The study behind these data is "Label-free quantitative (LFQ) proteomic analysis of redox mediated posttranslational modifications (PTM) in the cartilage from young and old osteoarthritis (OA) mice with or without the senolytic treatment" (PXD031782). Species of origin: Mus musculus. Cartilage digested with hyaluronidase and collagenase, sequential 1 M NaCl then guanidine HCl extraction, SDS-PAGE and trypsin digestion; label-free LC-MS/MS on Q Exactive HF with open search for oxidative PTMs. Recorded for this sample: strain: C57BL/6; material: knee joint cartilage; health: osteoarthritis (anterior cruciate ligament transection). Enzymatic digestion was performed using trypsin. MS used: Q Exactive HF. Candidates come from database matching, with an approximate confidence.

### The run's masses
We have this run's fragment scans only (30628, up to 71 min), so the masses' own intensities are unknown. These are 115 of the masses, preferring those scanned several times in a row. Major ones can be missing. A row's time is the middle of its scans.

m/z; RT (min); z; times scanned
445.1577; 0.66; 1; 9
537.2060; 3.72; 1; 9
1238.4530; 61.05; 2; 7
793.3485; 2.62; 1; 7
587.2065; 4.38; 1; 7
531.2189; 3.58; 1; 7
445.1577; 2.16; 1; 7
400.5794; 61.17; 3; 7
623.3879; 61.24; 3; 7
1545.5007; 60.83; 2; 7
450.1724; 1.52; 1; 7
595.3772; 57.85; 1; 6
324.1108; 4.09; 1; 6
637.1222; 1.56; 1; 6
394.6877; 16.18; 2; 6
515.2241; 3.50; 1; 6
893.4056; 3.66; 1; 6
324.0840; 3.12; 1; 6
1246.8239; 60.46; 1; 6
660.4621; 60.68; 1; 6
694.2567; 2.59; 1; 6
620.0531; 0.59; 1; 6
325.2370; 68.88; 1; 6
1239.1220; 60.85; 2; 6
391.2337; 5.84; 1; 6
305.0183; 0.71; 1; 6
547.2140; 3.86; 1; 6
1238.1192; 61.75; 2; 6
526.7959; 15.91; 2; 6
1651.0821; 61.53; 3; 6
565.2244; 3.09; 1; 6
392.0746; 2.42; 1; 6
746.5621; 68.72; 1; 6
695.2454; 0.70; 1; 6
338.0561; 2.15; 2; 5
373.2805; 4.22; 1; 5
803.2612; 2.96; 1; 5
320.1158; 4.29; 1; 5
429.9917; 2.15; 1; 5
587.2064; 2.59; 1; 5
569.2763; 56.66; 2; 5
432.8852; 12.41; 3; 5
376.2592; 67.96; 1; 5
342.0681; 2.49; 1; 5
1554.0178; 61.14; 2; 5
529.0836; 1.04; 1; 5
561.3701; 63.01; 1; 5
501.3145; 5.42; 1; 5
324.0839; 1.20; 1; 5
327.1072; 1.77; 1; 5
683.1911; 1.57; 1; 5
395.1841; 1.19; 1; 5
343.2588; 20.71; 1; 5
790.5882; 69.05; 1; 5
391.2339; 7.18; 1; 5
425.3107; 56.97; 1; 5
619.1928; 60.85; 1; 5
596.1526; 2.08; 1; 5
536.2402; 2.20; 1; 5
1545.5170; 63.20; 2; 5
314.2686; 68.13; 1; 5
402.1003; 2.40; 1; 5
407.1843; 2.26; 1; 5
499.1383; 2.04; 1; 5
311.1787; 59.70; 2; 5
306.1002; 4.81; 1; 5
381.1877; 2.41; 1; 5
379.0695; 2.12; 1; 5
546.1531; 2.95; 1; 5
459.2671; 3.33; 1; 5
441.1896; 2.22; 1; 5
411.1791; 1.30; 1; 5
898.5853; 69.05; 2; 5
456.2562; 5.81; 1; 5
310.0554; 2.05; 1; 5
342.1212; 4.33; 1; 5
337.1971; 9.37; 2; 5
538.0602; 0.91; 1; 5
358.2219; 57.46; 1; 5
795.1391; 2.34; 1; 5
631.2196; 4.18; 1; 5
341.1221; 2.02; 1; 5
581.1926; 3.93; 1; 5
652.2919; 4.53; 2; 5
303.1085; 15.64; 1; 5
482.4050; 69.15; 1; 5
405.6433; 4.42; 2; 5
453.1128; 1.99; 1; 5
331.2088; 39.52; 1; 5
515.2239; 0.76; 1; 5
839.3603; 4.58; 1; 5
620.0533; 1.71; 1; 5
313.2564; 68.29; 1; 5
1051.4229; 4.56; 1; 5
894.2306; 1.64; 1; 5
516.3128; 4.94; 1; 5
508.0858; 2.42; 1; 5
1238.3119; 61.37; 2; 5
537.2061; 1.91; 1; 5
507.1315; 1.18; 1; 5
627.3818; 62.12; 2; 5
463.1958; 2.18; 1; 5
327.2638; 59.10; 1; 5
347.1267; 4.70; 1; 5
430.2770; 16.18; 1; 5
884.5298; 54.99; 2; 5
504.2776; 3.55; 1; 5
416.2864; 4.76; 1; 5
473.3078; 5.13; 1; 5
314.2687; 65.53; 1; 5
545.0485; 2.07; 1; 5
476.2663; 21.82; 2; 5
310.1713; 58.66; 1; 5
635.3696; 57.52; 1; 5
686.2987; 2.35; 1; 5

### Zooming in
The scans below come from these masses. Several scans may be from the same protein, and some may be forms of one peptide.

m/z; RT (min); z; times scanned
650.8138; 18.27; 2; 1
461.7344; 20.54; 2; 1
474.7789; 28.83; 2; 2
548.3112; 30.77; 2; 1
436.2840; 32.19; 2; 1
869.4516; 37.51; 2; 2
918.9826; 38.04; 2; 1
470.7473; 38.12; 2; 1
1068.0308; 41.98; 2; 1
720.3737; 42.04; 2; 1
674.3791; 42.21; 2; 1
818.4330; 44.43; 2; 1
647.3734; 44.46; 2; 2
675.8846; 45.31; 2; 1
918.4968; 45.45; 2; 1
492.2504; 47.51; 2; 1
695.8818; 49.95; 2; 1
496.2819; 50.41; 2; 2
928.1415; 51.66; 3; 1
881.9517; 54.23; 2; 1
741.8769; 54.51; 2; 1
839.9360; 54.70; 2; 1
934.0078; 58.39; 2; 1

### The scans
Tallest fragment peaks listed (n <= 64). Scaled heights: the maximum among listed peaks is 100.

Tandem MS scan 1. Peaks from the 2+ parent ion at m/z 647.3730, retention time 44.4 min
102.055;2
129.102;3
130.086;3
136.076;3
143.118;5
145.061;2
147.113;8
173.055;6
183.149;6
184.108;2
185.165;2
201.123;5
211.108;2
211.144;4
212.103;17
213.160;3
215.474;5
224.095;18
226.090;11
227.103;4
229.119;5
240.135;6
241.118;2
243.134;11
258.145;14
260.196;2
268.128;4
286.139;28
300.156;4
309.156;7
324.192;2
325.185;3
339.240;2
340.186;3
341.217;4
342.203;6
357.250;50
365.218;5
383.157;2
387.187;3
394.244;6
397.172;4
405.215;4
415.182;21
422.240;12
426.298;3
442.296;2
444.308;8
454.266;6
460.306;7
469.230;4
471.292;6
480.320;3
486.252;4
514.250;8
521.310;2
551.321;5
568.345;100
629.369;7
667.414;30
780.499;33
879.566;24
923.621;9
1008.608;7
Proposed peptides:
#1 DGLEVIVPNPIK [99%]
From: Titin (Ttn, A2ASS6)
Fragment assignments: 147.113 is y1+, 260.196 is y2+, 357.250 is y3+, 471.292 is y4+, 568.345 is y5+, 667.414 is y6+, 780.499 is y7+, 879.566 is y8+, 1008.608 is y9+, 173.055 is b2+, 286.139 is b3+, 415.182 is b4+, 514.250 is b5+, 129.102 is y1-H2O+, 130.086 is y1-NH3+, 339.240 is y3-H2O+, 454.266 is y4-NH3+, 551.321 is y5-NH3+, 268.128 is b3-H2O+, 397.172 is b4-H2O+, 145.061 is a2+, 258.145 is a3+, 387.187 is a4+, 486.252 is a5+, 183.149 is int PI-CO, 184.108 is int PN-CO, 185.165 is int VI-CO, 201.123 is int EV-CO, 211.108 is int EV-H2O, 211.144 is int PI, 212.103 is int PN, 213.160 is int VI, 229.119 is int EV, 243.134 is int LE, 300.156 is int GLE, 309.156 is int PNP, 324.192 is int LEV-H2O, 325.185 is int NPI, 342.203 is int LEV, 422.240 is int PNPI, 102.055 is immonium E

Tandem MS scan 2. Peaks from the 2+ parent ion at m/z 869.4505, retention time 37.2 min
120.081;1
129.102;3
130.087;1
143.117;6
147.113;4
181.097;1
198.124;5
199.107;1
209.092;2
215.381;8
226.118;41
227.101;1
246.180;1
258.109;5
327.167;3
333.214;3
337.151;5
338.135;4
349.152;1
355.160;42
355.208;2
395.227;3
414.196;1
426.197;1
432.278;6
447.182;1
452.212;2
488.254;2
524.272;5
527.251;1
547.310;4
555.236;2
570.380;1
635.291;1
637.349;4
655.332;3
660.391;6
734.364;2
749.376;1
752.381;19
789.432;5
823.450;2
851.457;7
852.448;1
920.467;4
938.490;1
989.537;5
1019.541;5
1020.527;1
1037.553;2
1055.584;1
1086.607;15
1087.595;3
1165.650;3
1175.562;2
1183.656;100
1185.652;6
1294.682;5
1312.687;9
Proposed peptides:
#1 AEPQEPPTVELDVSVK [99%]
From: Titin (Ttn, A2ASS6)
Fragment assignments: 147.113 is y1+, 246.180 is y2+, 333.214 is y3+, 432.278 is y4+, 547.310 is y5+, 660.391 is y6+, 789.432 is y7+, 989.537 is y9+, 1086.607 is y10+, 1183.656 is y11+, 1312.687 is y12+, 426.197 is b4+, 555.236 is b5+, 129.102 is y1-H2O+, 130.087 is y1-NH3+, 1165.650 is y11-H2O+, 1294.682 is y12-H2O+, 181.097 is int PT-H2O, 198.124 is int PQ-CO, 199.107 is int PT, 209.092 is int EP-H2O, 226.118 is int PQ, 227.101 is int EP, 258.109 is int QE, 337.151 is int EPQ-H2O, 355.160 is int EPQ, 395.227 is int PPTV, 452.212 is int PQEP, 524.272 is int PPTVE, 655.332 is int PTVELD

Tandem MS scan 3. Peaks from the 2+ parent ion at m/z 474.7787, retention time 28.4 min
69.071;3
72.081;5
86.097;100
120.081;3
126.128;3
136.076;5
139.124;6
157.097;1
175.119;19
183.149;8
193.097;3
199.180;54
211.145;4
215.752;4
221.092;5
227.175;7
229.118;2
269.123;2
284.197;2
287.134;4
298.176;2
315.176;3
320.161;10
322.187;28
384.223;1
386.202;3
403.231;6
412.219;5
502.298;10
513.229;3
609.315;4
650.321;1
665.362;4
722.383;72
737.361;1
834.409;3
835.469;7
Proposed peptides:
#1 IIGYVVER [99%]
From: Titin (Ttn, A2ASS6)
Fragment assignments: 175.119 is y1+, 403.231 is y3+, 502.298 is y4+, 665.362 is y5+, 722.383 is y6+, 835.469 is y7+, 227.175 is b2+, 284.197 is b3+, 287.134 is y2-NH3+, 386.202 is y3-NH3+, 199.180 is a2+, 193.097 is int GY-CO, 221.092 is int GY, 229.118 is int VE, 320.161 is int GYV, 72.081 is immonium V, 86.097 is immonium L/I, 136.076 is immonium Y

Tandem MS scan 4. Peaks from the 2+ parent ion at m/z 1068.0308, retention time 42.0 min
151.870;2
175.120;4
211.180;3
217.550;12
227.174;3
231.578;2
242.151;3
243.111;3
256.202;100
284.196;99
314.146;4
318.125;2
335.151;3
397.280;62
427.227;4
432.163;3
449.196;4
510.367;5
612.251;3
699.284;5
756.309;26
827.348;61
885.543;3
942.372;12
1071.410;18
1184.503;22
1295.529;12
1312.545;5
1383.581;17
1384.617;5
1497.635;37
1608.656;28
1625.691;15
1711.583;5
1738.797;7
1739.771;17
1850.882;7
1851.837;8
Proposed peptides:
#1 [+57.0215]-ILIIQNAQLEDAGSYNC[+57.0215]R [65%]
From: Titin (Ttn, A2ASS6), if the peptide is right
Fragment assignments: 175.120 is y1+, 335.151 is y2+, 449.196 is y3+, 612.251 is y4+, 699.284 is y5+, 756.309 is y6+, 827.348 is y7+, 942.372 is y8+, 1071.410 is y9+, 1184.503 is y10+, 1312.545 is y11+, 1383.581 is y12+, 1497.635 is y13+, 1625.691 is y14+, 1738.797 is y15+, 1851.837 is y16+, 284.196 is b2+, 397.280 is b3+, 510.367 is b4+, 318.125 is y2-NH3+, 432.163 is y3-NH3+, 1295.529 is y11-NH3+, 1608.656 is y14-NH3+, 256.202 is a2+, 227.174 is int LI, 242.151 is int IQ, 243.111 is int QN, 314.146 is int QNA, 427.227 is int IQNA

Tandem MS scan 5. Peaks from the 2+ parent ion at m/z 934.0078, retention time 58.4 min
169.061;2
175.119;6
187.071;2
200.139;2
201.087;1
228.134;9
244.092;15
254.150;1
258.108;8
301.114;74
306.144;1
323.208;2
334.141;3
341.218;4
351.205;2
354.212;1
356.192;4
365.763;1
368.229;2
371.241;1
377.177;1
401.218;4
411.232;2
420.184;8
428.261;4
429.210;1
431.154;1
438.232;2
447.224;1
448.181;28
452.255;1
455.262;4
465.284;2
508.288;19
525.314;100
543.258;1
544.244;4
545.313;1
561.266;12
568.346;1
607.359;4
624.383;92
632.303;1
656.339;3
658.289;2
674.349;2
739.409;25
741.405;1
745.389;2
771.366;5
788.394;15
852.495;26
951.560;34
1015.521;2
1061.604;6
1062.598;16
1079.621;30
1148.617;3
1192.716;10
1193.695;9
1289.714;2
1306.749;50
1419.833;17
Proposed peptides:
#1 [+43.0058]-AEGFINLQVIDVPGPVR [85%]
From: Titin (Ttn, A2ASS6)
Fragment assignments: 175.119 is y1+, 371.241 is y3+, 428.261 is y4+, 525.314 is y5+, 624.383 is y6+, 739.409 is y7+, 852.495 is y8+, 951.560 is y9+, 1079.621 is y10+, 1192.716 is y11+, 1306.749 is y12+, 1419.833 is y13+, 244.092 is b2+, 301.114 is b3+, 448.181 is b4+, 561.266 is b5+, 788.394 is b7+, 1015.521 is b9+, 354.212 is y3-NH3+, 411.232 is y4-NH3+, 508.288 is y5-NH3+, 607.359 is y6-NH3+, 1061.604 is y10-H2O+, 1062.598 is y10-NH3+, 1289.714 is y12-NH3+, 543.258 is b5-H2O+, 658.289 is b6-NH3+, 771.366 is b7-NH3+, 169.061 is int EG-H2O, 187.071 is int EG, 200.139 is int IN-CO, 228.134 is int IN, 254.150 is int VPG, 334.141 is int EGF, 341.218 is int INL, 351.205 is int VPGP, 356.192 is int NLQ, 447.224 is int EGFI, 455.262 is int NLQV

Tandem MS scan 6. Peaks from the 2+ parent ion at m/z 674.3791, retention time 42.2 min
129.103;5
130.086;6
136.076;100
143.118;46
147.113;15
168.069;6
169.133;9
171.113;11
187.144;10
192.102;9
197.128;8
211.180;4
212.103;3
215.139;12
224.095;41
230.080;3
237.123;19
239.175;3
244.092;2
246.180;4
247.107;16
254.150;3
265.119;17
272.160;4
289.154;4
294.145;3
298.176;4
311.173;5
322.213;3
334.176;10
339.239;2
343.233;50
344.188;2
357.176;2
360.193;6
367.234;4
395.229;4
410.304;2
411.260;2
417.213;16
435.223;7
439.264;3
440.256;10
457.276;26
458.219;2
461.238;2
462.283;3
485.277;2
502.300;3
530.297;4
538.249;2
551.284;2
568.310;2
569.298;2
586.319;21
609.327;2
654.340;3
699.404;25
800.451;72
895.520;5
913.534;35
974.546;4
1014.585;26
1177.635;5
Proposed peptides:
#1 GIYTLTLENPVK [99%]
From: Titin (Ttn, A2ASS6)
Fragment assignments: 147.113 is y1+, 246.180 is y2+, 343.233 is y3+, 457.276 is y4+, 586.319 is y5+, 699.404 is y6+, 800.451 is y7+, 913.534 is y8+, 1014.585 is y9+, 1177.635 is y10+, 171.113 is b2+, 334.176 is b3+, 435.223 is b4+, 129.103 is y1-H2O+, 130.086 is y1-NH3+, 439.264 is y4-H2O+, 568.310 is y5-H2O+, 895.520 is y8-H2O+, 417.213 is b4-H2O+, 530.297 is b5-H2O+, 143.118 is a2+, 169.133 is int PV-CO, 187.144 is int TL-CO, 197.128 is int PV, 212.103 is int NP, 215.139 is int TL, 237.123 is int YT-CO, 244.092 is int EN, 247.107 is int YT-H2O, 265.119 is int YT, 311.173 is int NPV, 357.176 is int LEN, 136.076 is immonium Y

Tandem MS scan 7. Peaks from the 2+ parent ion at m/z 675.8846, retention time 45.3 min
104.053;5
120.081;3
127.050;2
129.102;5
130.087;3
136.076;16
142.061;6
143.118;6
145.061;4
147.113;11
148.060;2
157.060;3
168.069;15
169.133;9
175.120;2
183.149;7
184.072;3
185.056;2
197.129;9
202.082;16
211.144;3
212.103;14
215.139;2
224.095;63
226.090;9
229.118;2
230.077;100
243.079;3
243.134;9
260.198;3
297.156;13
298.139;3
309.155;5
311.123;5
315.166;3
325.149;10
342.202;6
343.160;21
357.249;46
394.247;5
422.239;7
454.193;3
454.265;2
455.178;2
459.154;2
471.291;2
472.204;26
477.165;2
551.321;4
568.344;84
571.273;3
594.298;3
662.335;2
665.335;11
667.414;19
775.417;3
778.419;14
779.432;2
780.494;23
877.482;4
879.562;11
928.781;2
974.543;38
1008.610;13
Relative to scan 1, the neutral mass is about 57.02 Da heavier. Shared peaks include scan 1's y2+, y3+, y4+, y5+, y6+, y7+, y8+ and y9+. Shifted by that mass: that scan's b2+ to 230.077, b3+ to 343.160, b4+ to 472.204, b5+ to 571.273.
Proposed peptides:
#1 [+57.0215]-DGLEVIVPNPIK [55%]
#2 D[+57.0215]GLEVIVPNPIK [10%]
The fragments leave the site open.
From: Titin (Ttn, A2ASS6), if the peptide is right
Fragment assignments (top candidate): 147.113 is y1+, 260.198 is y2+, 357.249 is y3+, 471.291 is y4+, 568.344 is y5+, 667.414 is y6+, 780.494 is y7+, 879.562 is y8+, 1008.610 is y9+, 230.077 is b2+, 343.160 is b3+, 472.204 is b4+, 571.273 is b5+, 129.102 is y1-H2O+, 130.087 is y1-NH3+, 454.265 is y4-NH3+, 551.321 is y5-NH3+, 325.149 is b3-H2O+, 454.193 is b4-H2O+, 145.061 is a1+, 202.082 is a2+, 315.166 is a3+, 169.133 is int VP-CO, 183.149 is int PI-CO, 197.129 is int VP, 211.144 is int PI, 212.103 is int PN, 215.139 is int LE-CO, 229.118 is int EV, 243.134 is int LE, 309.155 is int PNP, 342.202 is int LEV, 422.239 is int PNPI

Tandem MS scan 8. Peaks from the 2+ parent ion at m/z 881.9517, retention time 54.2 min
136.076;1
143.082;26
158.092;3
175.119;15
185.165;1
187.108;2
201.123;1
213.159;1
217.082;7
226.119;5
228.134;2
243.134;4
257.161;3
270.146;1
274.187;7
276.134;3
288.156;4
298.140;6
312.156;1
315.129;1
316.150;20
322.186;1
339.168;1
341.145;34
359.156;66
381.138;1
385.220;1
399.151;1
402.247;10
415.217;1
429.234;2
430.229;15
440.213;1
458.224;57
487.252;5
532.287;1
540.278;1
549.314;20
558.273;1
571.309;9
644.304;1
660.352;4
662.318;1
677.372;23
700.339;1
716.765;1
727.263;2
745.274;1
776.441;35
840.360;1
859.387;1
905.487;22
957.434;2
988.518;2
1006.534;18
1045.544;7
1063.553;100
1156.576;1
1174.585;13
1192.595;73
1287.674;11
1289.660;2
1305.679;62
Proposed peptides:
#1 [+43.0058]-VTDVIEGTEVQFQVR [90%]
From: Titin (Ttn, A2ASS6)
Fragment assignments: 175.119 is y1+, 274.187 is y2+, 402.247 is y3+, 549.314 is y4+, 677.372 is y5+, 776.441 is y6+, 905.487 is y7+, 1006.534 is y8+, 1063.553 is y9+, 1192.595 is y10+, 1305.679 is y11+, 143.082 is b1+, 359.156 is b3+, 458.224 is b4+, 571.309 is b5+, 158.092 is y1-NH3+, 257.161 is y2-NH3+, 385.220 is y3-NH3+, 660.352 is y5-NH3+, 988.518 is y8-H2O+, 1045.544 is y9-H2O+, 1174.585 is y10-H2O+, 1287.674 is y11-H2O+, 226.119 is b2-H2O+, 341.145 is b3-H2O+, 440.213 is b4-H2O+, 430.229 is a4+, 185.165 is int VI-CO, 213.159 is int VI, 217.082 is int TD, 228.134 is int VQ, 243.134 is int IE, 276.134 is int QF, 298.140 is int TDV-H2O, 316.150 is int TDV, 429.234 is int TDVI

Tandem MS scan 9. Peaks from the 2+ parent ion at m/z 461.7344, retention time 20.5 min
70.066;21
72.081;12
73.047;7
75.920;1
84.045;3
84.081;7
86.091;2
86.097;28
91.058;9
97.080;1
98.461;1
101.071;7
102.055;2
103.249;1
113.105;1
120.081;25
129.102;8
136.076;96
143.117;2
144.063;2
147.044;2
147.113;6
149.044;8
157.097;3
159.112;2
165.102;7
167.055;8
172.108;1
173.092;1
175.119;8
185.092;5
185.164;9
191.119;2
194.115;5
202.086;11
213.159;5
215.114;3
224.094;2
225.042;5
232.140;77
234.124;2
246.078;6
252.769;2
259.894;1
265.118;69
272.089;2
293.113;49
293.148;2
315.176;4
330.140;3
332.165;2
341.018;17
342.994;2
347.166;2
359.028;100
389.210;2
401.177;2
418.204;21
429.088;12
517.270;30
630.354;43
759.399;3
Proposed peptides:
#1 YEIVADGR [99%]
From: Titin (Ttn, A2ASS6)
Fragment assignments: 175.119 is y1+, 232.140 is y2+, 347.166 is y3+, 418.204 is y4+, 517.270 is y5+, 630.354 is y6+, 759.399 is y7+, 293.113 is b2+, 215.114 is y2-NH3+, 330.140 is y3-NH3+, 401.177 is y4-NH3+, 265.118 is a2+, 185.164 is int IV-CO, 213.159 is int IV, 72.081 is immonium V, 84.045 is immonium E-H2O, 86.097 is immonium L/I, 102.055 is immonium E, 136.076 is immonium Y

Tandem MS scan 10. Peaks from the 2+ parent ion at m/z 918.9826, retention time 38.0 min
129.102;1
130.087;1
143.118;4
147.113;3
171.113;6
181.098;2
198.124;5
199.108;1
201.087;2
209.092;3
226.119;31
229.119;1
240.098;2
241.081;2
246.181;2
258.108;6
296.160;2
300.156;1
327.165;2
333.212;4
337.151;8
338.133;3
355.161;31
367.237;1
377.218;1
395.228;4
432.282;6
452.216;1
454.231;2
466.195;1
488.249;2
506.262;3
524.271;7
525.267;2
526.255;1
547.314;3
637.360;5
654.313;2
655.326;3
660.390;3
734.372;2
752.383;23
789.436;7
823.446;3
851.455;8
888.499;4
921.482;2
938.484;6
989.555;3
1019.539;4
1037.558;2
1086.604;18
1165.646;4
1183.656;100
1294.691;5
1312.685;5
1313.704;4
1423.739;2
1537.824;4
Against scan 2, this peptide measures about 99.06 Da heavier. Recurring here: scan 2's y4+, y5+, y6+, y7+, y9+, y10+, y11+ and y12+. Moved by the same mass: that scan's b4+ to 525.267 (b5+ here), b5+ to 654.313 (b6+ here).
Proposed peptides:
#1 VAEPQEPPTVELDVSVK [99%]
From: Titin (Ttn, A2ASS6)
Fragment assignments: 147.113 is y1+, 246.181 is y2+, 333.212 is y3+, 432.282 is y4+, 547.314 is y5+, 660.390 is y6+, 789.436 is y7+, 888.499 is y8+, 989.555 is y9+, 1086.604 is y10+, 1183.656 is y11+, 1312.685 is y12+, 1537.824 is y14+, 171.113 is b2+, 300.156 is b3+, 525.267 is b5+, 654.313 is b6+, 129.102 is y1-H2O+, 130.087 is y1-NH3+, 1165.646 is y11-H2O+, 1294.691 is y12-H2O+, 1423.739 is y13-NH3+, 143.118 is a2+, 181.098 is int PT-H2O, 198.124 is int PQ-CO, 199.108 is int PT, 201.087 is int AE, 226.119 is int PQ, 229.119 is int VE, 240.098 is int QE-H2O, 258.108 is int QE, 296.160 is int PPT, 337.151 is int EPQ-H2O, 355.161 is int EPQ, 395.228 is int PPTV, 452.216 is int PQEP, 524.271 is int PPTVE, 637.360 is int PPTVEL, 655.326 is int PTVELD

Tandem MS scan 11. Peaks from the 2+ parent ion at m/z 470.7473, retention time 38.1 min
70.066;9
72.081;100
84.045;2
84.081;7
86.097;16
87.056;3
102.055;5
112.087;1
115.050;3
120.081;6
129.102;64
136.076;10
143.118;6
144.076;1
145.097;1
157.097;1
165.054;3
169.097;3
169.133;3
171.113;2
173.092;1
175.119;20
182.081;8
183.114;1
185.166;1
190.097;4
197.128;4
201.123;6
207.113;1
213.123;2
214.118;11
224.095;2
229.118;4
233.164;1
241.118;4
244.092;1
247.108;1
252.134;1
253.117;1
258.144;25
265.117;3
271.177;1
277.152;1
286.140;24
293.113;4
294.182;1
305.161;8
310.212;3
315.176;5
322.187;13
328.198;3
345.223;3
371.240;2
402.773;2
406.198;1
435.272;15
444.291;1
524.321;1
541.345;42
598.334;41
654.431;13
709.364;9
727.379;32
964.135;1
Proposed peptides:
#1 GGVEYLFR [99%]
From: Titin (Ttn, A2ASS6)
Fragment assignments: 175.119 is y1+, 322.187 is y2+, 435.272 is y3+, 598.334 is y4+, 727.379 is y5+, 115.050 is b2+, 214.118 is b3+, 305.161 is y2-NH3+, 709.364 is y5-H2O+, 87.056 is a2+, 129.102 is int GV-CO, 157.097 is int GV, 201.123 is int VE-CO, 229.118 is int VE, 265.117 is int EY-CO, 277.152 is int YL, 286.140 is int GVE, 293.113 is int EY, 406.198 is int EYL, 72.081 is immonium V, 84.045 is immonium E-H2O, 86.097 is immonium L/I, 102.055 is immonium E, 112.087 is immonium R-NH3, 120.081 is immonium F, 136.076 is immonium Y

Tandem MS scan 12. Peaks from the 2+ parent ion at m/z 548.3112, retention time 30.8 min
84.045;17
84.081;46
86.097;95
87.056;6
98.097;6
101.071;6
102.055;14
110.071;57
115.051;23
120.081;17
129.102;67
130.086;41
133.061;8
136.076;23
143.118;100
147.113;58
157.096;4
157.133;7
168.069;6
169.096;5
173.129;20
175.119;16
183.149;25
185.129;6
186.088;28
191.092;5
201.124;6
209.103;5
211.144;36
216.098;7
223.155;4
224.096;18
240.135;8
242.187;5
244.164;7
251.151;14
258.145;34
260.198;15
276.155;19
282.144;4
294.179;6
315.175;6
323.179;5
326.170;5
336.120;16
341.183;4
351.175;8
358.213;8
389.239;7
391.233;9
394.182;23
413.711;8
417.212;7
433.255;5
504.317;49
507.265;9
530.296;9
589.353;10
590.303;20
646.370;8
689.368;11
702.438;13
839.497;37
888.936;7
Proposed peptides:
#1 [+43.0058]-AAAHLTVIEK [85%]
From: Titin (Ttn, A2ASS6)
Fragment assignments: 147.113 is y1+, 276.155 is y2+, 389.239 is y3+, 589.353 is y5+, 702.438 is y6+, 839.497 is y7+, 115.051 is b1+, 186.088 is b2+, 394.182 is b4+, 507.265 is b5+, 129.102 is y1-H2O+, 130.086 is y1-NH3+, 258.145 is y2-H2O+, 590.303 is b6-H2O+, 689.368 is b7-H2O+, 87.056 is a1+, 173.129 is int TV-CO, 201.124 is int TV, 209.103 is int AH, 223.155 is int HL-CO, 251.151 is int HL, 84.045 is immonium E-H2O, 84.081 is immonium K-NH3, 86.097 is immonium L/I, 102.055 is immonium E, 110.071 is immonium H

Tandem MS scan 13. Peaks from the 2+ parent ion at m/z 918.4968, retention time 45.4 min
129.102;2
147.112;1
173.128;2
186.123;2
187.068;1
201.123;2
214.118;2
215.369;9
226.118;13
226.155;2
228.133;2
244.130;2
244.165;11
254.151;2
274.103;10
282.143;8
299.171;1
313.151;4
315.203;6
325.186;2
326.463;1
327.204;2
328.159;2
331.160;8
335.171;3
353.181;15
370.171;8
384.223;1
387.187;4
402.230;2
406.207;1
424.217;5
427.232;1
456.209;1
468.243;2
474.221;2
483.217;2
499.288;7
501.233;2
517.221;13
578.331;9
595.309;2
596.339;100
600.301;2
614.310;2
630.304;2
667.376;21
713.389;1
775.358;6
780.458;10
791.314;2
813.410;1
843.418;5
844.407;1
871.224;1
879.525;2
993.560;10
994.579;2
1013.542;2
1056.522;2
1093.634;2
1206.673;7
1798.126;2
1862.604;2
Proposed peptides:
#1 [+43.0058]-SISGEINVNVIAPPSAPK [90%]
From: Titin (Ttn, A2ASS6)
Fragment assignments: 147.112 is y1+, 244.165 is y2+, 315.203 is y3+, 402.230 is y4+, 499.288 is y5+, 596.339 is y6+, 667.376 is y7+, 780.458 is y8+, 879.525 is y9+, 993.560 is y10+, 1206.673 is y12+, 244.130 is b2+, 331.160 is b3+, 517.221 is b5+, 630.304 is b6+, 843.418 is b8+, 1056.522 is b10+, 129.102 is y1-H2O+, 226.155 is y2-H2O+, 384.223 is y4-H2O+, 578.331 is y6-H2O+, 226.118 is b2-H2O+, 313.151 is b3-H2O+, 370.171 is b4-H2O+, 173.128 is int IS-CO, 186.123 is int NV-CO, 201.123 is int IS, 214.118 is int NV, 228.133 is int IN, 274.103 is int SGE, 282.143 is int PPS, 327.204 is int INV, 328.159 is int NVN, 353.181 is int APPS, 387.187 is int ISGE

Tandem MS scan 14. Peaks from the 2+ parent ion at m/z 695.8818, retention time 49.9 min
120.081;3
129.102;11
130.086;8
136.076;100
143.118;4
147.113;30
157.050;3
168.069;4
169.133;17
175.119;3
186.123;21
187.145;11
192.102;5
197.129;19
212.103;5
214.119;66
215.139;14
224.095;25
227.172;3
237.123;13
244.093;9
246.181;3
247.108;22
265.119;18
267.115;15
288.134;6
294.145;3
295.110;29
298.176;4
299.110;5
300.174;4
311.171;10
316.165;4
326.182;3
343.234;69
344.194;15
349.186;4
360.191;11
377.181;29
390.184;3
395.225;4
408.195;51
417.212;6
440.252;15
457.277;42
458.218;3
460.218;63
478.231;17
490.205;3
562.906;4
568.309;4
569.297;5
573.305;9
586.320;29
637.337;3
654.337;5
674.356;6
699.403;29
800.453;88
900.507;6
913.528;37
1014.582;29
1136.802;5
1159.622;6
Relative to scan 6, this peptide measures about 43.01 Da heavier. Shared peaks include that scan's y2+, y3+, y4+, y5+, y6+, y7+, y8+ and y9+. Moved by the same mass: scan 6's b2+ to 214.119, b3+ to 377.181, b4+ to 478.231.
Proposed peptides:
#1 [+43.0058]-GIYTLTLENPVK [90%]
From: Titin (Ttn, A2ASS6)
Fragment assignments: 147.113 is y1+, 246.181 is y2+, 343.234 is y3+, 457.277 is y4+, 586.320 is y5+, 699.403 is y6+, 800.453 is y7+, 913.528 is y8+, 1014.582 is y9+, 214.119 is b2+, 377.181 is b3+, 478.231 is b4+, 129.102 is y1-H2O+, 130.086 is y1-NH3+, 440.252 is y4-NH3+, 568.309 is y5-H2O+, 569.297 is y5-NH3+, 460.218 is b4-H2O+, 573.305 is b5-H2O+, 674.356 is b6-H2O+, 186.123 is a2+, 349.186 is a3+, 169.133 is int PV-CO, 187.145 is int TL-CO, 197.129 is int PV, 212.103 is int NP, 215.139 is int TL, 237.123 is int YT-CO, 244.093 is int EN, 247.108 is int YT-H2O, 265.119 is int YT, 311.171 is int NPV, 136.076 is immonium Y

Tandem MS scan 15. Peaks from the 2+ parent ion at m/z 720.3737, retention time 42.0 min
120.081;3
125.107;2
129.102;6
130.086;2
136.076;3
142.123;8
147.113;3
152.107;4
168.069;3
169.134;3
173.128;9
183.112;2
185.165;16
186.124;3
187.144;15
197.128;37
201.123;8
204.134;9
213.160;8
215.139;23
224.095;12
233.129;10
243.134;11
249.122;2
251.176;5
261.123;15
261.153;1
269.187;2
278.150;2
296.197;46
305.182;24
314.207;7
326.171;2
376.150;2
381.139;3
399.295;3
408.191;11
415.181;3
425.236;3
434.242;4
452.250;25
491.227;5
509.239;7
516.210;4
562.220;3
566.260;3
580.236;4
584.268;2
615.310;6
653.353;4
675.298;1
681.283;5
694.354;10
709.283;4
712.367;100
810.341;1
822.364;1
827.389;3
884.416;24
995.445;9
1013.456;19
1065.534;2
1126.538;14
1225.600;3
Proposed peptides:
#1 LTVLEGDPYFTGK [99%]
From: Titin (Ttn, A2ASS6)
Fragment assignments: 147.113 is y1+, 204.134 is y2+, 305.182 is y3+, 452.250 is y4+, 615.310 is y5+, 712.367 is y6+, 827.389 is y7+, 884.416 is y8+, 1013.456 is y9+, 1126.538 is y10+, 1225.600 is y11+, 215.139 is b2+, 314.207 is b3+, 129.102 is y1-H2O+, 130.086 is y1-NH3+, 186.124 is y2-H2O+, 434.242 is y4-H2O+, 694.354 is y6-H2O+, 995.445 is y9-H2O+, 197.128 is b2-H2O+, 296.197 is b3-H2O+, 187.144 is a2+, 173.128 is int TV-CO, 183.112 is int TV-H2O, 185.165 is int VL-CO, 201.123 is int TV, 213.160 is int VL, 233.129 is int PY-CO, 243.134 is int LE, 249.122 is int FT, 261.123 is int PY, 376.150 is int DPY, 408.191 is int PYF, 415.181 is int LEGD, 509.239 is int PYFT, 566.260 is int PYFTG, 120.081 is immonium F, 136.076 is immonium Y

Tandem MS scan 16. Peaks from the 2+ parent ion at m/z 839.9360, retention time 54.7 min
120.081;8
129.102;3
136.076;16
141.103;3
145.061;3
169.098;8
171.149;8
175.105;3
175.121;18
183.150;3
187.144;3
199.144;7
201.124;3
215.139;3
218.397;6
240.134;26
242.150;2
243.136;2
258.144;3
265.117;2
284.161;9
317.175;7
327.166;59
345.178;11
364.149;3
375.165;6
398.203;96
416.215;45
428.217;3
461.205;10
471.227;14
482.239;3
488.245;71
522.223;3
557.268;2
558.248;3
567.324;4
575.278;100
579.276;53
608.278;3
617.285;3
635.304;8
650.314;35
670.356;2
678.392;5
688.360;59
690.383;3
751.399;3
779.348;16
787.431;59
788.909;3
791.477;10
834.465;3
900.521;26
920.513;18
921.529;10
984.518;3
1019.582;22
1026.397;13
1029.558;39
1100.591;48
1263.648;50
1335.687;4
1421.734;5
Proposed peptides:
#1 [+43.0058]-TISAYAELVISPSER [90%]
From: Titin (Ttn, A2ASS6)
Fragment assignments: 175.121 is y1+, 488.245 is y4+, 575.278 is y5+, 688.360 is y6+, 787.431 is y7+, 900.521 is y8+, 1029.558 is y9+, 1100.591 is y10+, 1263.648 is y11+, 1421.734 is y13+, 145.061 is b1+, 258.144 is b2+, 345.178 is b3+, 416.215 is b4+, 579.276 is b5+, 650.314 is b6+, 779.348 is b7+, 557.268 is y5-H2O+, 558.248 is y5-NH3+, 670.356 is y6-H2O+, 240.134 is b2-H2O+, 327.166 is b3-H2O+, 398.203 is b4-H2O+, 201.124 is int IS, 215.139 is int EL-CO, 243.136 is int EL, 364.149 is int YAE, 136.076 is immonium Y

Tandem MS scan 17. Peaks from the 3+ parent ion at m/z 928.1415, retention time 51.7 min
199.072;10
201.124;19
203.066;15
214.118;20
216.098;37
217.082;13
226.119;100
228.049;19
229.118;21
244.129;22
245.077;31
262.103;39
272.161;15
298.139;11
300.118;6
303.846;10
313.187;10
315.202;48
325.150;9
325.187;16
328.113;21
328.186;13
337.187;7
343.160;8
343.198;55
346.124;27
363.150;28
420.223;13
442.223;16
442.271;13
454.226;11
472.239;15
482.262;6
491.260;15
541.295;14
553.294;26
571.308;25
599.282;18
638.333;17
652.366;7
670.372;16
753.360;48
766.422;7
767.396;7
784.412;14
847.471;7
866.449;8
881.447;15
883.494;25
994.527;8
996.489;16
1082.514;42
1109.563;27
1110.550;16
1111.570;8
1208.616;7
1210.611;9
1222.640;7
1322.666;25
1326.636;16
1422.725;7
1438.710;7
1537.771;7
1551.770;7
Proposed peptides:
#1 ATAVVEVNVLDKPGPPAAFDITDVTNE [90%]
From: Titin (Ttn, A2ASS6)
Fragment assignments: 262.103 is y2+, 363.150 is y3+, 244.129 is b3+, 343.198 is b4+, 442.271 is b5+, 571.308 is b6+, 670.372 is b7+, 784.412 is b8+, 883.494 is b9+, 245.077 is y2-NH3+, 346.124 is y3-NH3+, 226.119 is b3-H2O+, 325.187 is b4-H2O+, 553.294 is b6-H2O+, 652.366 is b7-H2O+, 767.396 is b8-NH3+, 866.449 is b9-NH3+, 315.202 is a4+, 272.161 is int TAV, 313.187 is int VNV, 325.150 is int EVN-H2O, 328.186 is int VVE, 337.187 is int PPAA, 343.160 is int EVN, 420.223 is int PGPPA, 491.260 is int PGPPAA, 599.282 is int PPAAFD

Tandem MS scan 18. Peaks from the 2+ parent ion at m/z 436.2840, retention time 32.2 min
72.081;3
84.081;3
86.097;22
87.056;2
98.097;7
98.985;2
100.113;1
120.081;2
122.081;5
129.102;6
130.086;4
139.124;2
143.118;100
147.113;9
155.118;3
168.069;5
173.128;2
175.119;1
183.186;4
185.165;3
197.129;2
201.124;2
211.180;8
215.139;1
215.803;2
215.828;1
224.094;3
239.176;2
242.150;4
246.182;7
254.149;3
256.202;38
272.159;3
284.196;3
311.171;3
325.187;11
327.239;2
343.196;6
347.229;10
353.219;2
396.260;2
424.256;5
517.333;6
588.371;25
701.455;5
Proposed peptides:
#1 [+57.0215]-LLAGITVK [90%]
From: Titin (Ttn, A2ASS6)
Fragment assignments: 147.113 is y1+, 246.182 is y2+, 347.229 is y3+, 517.333 is y5+, 588.371 is y6+, 701.455 is y7+, 284.196 is b2+, 129.102 is y1-H2O+, 130.086 is y1-NH3+, 143.118 is a1+, 256.202 is a2+, 327.239 is a3+, 173.128 is int TV-CO, 197.129 is int IT-H2O, 201.124 is int TV, 215.139 is int IT, 242.150 is int LAG, 254.149 is int GIT-H2O, 272.159 is int GIT, 343.196 is int AGIT, 72.081 is immonium V, 84.081 is immonium K-NH3, 86.097 is immonium L/I

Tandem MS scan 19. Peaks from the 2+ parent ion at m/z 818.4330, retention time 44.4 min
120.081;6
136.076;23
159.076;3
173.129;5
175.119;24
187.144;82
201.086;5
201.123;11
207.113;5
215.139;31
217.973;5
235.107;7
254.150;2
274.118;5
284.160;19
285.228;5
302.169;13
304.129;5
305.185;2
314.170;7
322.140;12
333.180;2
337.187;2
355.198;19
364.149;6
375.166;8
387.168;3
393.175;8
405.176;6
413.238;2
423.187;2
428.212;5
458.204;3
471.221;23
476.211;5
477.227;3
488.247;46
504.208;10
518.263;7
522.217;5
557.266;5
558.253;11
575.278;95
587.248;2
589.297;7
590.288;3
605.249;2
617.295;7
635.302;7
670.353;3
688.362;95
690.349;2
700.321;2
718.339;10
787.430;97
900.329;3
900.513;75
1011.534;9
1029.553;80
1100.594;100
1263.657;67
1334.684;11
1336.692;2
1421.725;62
Compared with scan 16, the neutral mass is about 43.01 Da lighter. Recurring here: scan 16's y5+, y6+, y7+, y8+, y9+, y10+, y11+ and y13+. Moved by the same mass: that scan's b2+ to 215.139, b3+ to 302.169.
Proposed peptides:
#1 TISAYAELVISPSER [99%]
From: Titin (Ttn, A2ASS6)
Fragment assignments: 175.119 is y1+, 488.247 is y4+, 575.278 is y5+, 688.362 is y6+, 787.430 is y7+, 900.513 is y8+, 1029.553 is y9+, 1100.594 is y10+, 1263.657 is y11+, 1334.684 is y12+, 1421.725 is y13+, 215.139 is b2+, 302.169 is b3+, 471.221 is y4-NH3+, 557.266 is y5-H2O+, 558.253 is y5-NH3+, 670.353 is y6-H2O+, 284.160 is b3-H2O+, 355.198 is b4-H2O+, 518.263 is b5-H2O+, 589.297 is b6-H2O+, 718.339 is b7-H2O+, 187.144 is a2+, 159.076 is int SA, 173.129 is int IS-CO, 201.086 is int AE, 201.123 is int IS, 207.113 is int AY-CO, 235.107 is int AY, 304.129 is int SAY-H2O, 314.170 is int AEL, 322.140 is int SAY, 364.149 is int YAE, 393.175 is int SAYA, 413.238 is int AELV, 136.076 is immonium Y

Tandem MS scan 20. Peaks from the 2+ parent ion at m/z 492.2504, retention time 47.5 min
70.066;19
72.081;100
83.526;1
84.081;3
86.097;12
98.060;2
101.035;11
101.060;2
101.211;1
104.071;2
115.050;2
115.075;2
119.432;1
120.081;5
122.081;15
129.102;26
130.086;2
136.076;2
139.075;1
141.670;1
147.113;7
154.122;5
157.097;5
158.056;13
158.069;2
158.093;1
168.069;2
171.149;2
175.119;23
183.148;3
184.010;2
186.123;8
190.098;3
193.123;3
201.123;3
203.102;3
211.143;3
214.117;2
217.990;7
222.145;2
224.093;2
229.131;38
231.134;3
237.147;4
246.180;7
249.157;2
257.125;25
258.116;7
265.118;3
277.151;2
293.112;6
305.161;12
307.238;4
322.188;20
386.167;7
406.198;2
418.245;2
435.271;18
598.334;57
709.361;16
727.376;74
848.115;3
Against scan 11, this peptide measures about 43.01 Da heavier. The peaks in common include scan 11's y1+, y2+, y3+, y4+ and y5+. Shifted by that mass: that scan's b2+ to 158.056, b3+ to 257.125.
Proposed peptides:
#1 [+43.0058]-GGVEYLFR [90%]
From: Titin (Ttn, A2ASS6)
Fragment assignments: 175.119 is y1+, 322.188 is y2+, 435.271 is y3+, 598.334 is y4+, 727.376 is y5+, 101.035 is b1+, 158.056 is b2+, 257.125 is b3+, 386.167 is b4+, 158.093 is y1-NH3+, 305.161 is y2-NH3+, 418.245 is y3-NH3+, 709.361 is y5-H2O+, 229.131 is a3+, 129.102 is int GV-CO, 157.097 is int GV, 265.118 is int EY-CO, 293.112 is int EY, 406.198 is int EYL, 72.081 is immonium V, 86.097 is immonium L/I, 120.081 is immonium F, 136.076 is immonium Y

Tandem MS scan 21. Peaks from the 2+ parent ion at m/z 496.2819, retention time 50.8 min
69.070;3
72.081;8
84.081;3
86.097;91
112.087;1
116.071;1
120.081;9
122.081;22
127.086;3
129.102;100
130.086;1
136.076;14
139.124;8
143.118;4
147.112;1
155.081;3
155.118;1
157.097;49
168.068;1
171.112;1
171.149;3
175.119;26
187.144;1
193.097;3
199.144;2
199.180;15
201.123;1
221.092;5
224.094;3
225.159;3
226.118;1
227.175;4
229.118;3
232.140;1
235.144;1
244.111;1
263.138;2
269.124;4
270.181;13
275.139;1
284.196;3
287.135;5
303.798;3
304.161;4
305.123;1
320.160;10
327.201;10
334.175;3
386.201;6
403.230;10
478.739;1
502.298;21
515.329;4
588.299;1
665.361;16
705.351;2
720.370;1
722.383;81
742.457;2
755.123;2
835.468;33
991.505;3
Against scan 3, the neutral mass is about 43.01 Da heavier. Shared peaks include that scan's y1+, y3+, y4+, y5+, y6+ and y7+. Shifted by that mass: that scan's b2+ to 270.181, b3+ to 327.201.
Proposed peptides:
#1 [+43.0058]-IIGYVVER [85%]
From: Titin (Ttn, A2ASS6)
Fragment assignments: 175.119 is y1+, 304.161 is y2+, 403.230 is y3+, 502.298 is y4+, 665.361 is y5+, 722.383 is y6+, 835.468 is y7+, 157.097 is b1+, 270.181 is b2+, 327.201 is b3+, 287.135 is y2-NH3+, 386.201 is y3-NH3+, 705.351 is y6-NH3+, 129.102 is a1+, 143.118 is int IG-CO, 171.112 is int IG, 171.149 is int VV-CO, 193.097 is int GY-CO, 199.144 is int VV, 201.123 is int VE-CO, 221.092 is int GY, 229.118 is int VE, 235.144 is int YV-CO, 263.138 is int YV, 320.160 is int GYV, 334.175 is int IGY, 72.081 is immonium V, 86.097 is immonium L/I, 112.087 is immonium R-NH3, 136.076 is immonium Y

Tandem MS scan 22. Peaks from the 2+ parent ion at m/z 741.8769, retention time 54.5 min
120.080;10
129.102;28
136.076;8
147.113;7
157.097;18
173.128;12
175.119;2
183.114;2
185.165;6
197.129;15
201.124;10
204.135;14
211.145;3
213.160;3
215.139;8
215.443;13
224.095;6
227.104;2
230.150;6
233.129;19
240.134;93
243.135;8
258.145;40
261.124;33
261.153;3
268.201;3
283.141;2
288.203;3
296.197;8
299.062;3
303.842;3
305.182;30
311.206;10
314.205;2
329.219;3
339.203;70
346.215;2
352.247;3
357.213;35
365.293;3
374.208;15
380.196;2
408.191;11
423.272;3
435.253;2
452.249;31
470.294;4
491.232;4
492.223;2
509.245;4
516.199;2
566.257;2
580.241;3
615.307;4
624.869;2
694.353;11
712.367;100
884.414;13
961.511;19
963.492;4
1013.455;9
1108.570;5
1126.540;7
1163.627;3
Compared with scan 15, the neutral mass is about 43.01 Da heavier. Recurring here: that scan's y2+, y3+, y4+, y5+, y6+, y8+, y9+ and y10+. Moved by the same mass: that scan's b2+ to 258.145, b3+ to 357.213.
Proposed peptides:
#1 [+43.0058]-LTVLEGDPYFTGK [90%]
From: Titin (Ttn, A2ASS6)
Fragment assignments: 147.113 is y1+, 204.135 is y2+, 305.182 is y3+, 452.249 is y4+, 615.307 is y5+, 712.367 is y6+, 884.414 is y8+, 1013.455 is y9+, 1126.540 is y10+, 157.097 is b1+, 258.145 is b2+, 357.213 is b3+, 470.294 is b4+, 694.353 is y6-H2O+, 240.134 is b2-H2O+, 339.203 is b3-H2O+, 129.102 is a1+, 230.150 is a2+, 329.219 is a3+, 173.128 is int TV-CO, 183.114 is int TV-H2O, 185.165 is int VL-CO, 201.124 is int TV, 213.160 is int VL, 215.139 is int LE-CO, 233.129 is int PY-CO, 243.135 is int LE, 261.124 is int PY, 296.197 is int TVL-H2O, 314.205 is int TVL, 408.191 is int PYF, 566.257 is int PYFTG, 120.080 is immonium F, 136.076 is immonium Y

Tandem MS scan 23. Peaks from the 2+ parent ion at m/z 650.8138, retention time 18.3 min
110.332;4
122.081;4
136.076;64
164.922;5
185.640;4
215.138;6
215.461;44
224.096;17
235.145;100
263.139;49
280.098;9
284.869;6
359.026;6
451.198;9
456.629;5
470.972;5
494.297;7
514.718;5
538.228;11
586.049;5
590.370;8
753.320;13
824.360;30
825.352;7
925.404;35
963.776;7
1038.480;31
Proposed peptides:
#1 YVITATNSC[+57.0215]GSK [99%]
From: Titin (Ttn, A2ASS6)
Fragment assignments: 451.198 is y4+, 538.228 is y5+, 753.320 is y7+, 824.360 is y8+, 925.404 is y9+, 1038.480 is y10+, 263.139 is b2+, 235.145 is a2+, 215.138 is int IT, 136.076 is immonium Y

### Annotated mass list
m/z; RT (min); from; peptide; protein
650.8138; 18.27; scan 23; YVITATNSC[+57.0215]GSK; Ttn
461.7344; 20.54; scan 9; YEIVADGR; Ttn
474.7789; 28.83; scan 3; IIGYVVER; Ttn
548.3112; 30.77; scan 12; [+43.0058]-AAAHLTVIEK; Ttn
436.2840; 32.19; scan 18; [+57.0215]-LLAGITVK; Ttn
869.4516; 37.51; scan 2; AEPQEPPTVELDVSVK; Ttn
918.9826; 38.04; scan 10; VAEPQEPPTVELDVSVK; Ttn
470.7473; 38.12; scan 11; GGVEYLFR; Ttn
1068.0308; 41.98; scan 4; [+57.0215]-ILIIQNAQLEDAGSYNC[+57.0215]R (uncertain); Ttn, if the peptide is right
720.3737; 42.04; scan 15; LTVLEGDPYFTGK; Ttn
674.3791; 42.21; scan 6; GIYTLTLENPVK; Ttn
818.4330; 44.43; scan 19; TISAYAELVISPSER; Ttn
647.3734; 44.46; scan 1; DGLEVIVPNPIK; Ttn
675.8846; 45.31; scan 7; [+57.0215]-DGLEVIVPNPIK (uncertain); Ttn, if the peptide is right
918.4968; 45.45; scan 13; [+43.0058]-SISGEINVNVIAPPSAPK; Ttn
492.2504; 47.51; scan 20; [+43.0058]-GGVEYLFR; Ttn
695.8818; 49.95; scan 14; [+43.0058]-GIYTLTLENPVK; Ttn
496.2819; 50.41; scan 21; [+43.0058]-IIGYVVER; Ttn
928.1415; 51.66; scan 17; ATAVVEVNVLDKPGPPAAFDITDVTNE; Ttn
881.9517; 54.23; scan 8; [+43.0058]-VTDVIEGTEVQFQVR; Ttn
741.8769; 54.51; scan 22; [+43.0058]-LTVLEGDPYFTGK; Ttn
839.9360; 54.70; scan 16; [+43.0058]-TISAYAELVISPSER; Ttn
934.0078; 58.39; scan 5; [+43.0058]-AEGFINLQVIDVPGPVR; Ttn

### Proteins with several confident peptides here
- Scans 1, 2, 3, 5, 6, 8, 9, 10, 11, 12, 13, 14, 15, 16, 17, 18, 19, 20, 21, 22 and 23: 16 peptides of Titin (Ttn, A2ASS6). These scans cover residues 13800-13812, 14119-14126, 14419-14428, 14867-14883, 14910-14917, 14945-14952, 15191-15202, 15234-15248, 15252-15281, 15485-15492, 15561-15587, 16034-16048, 16884-16900 and 16963-16974 of its 35213 residues. Scans 4 and 7 may belong here too.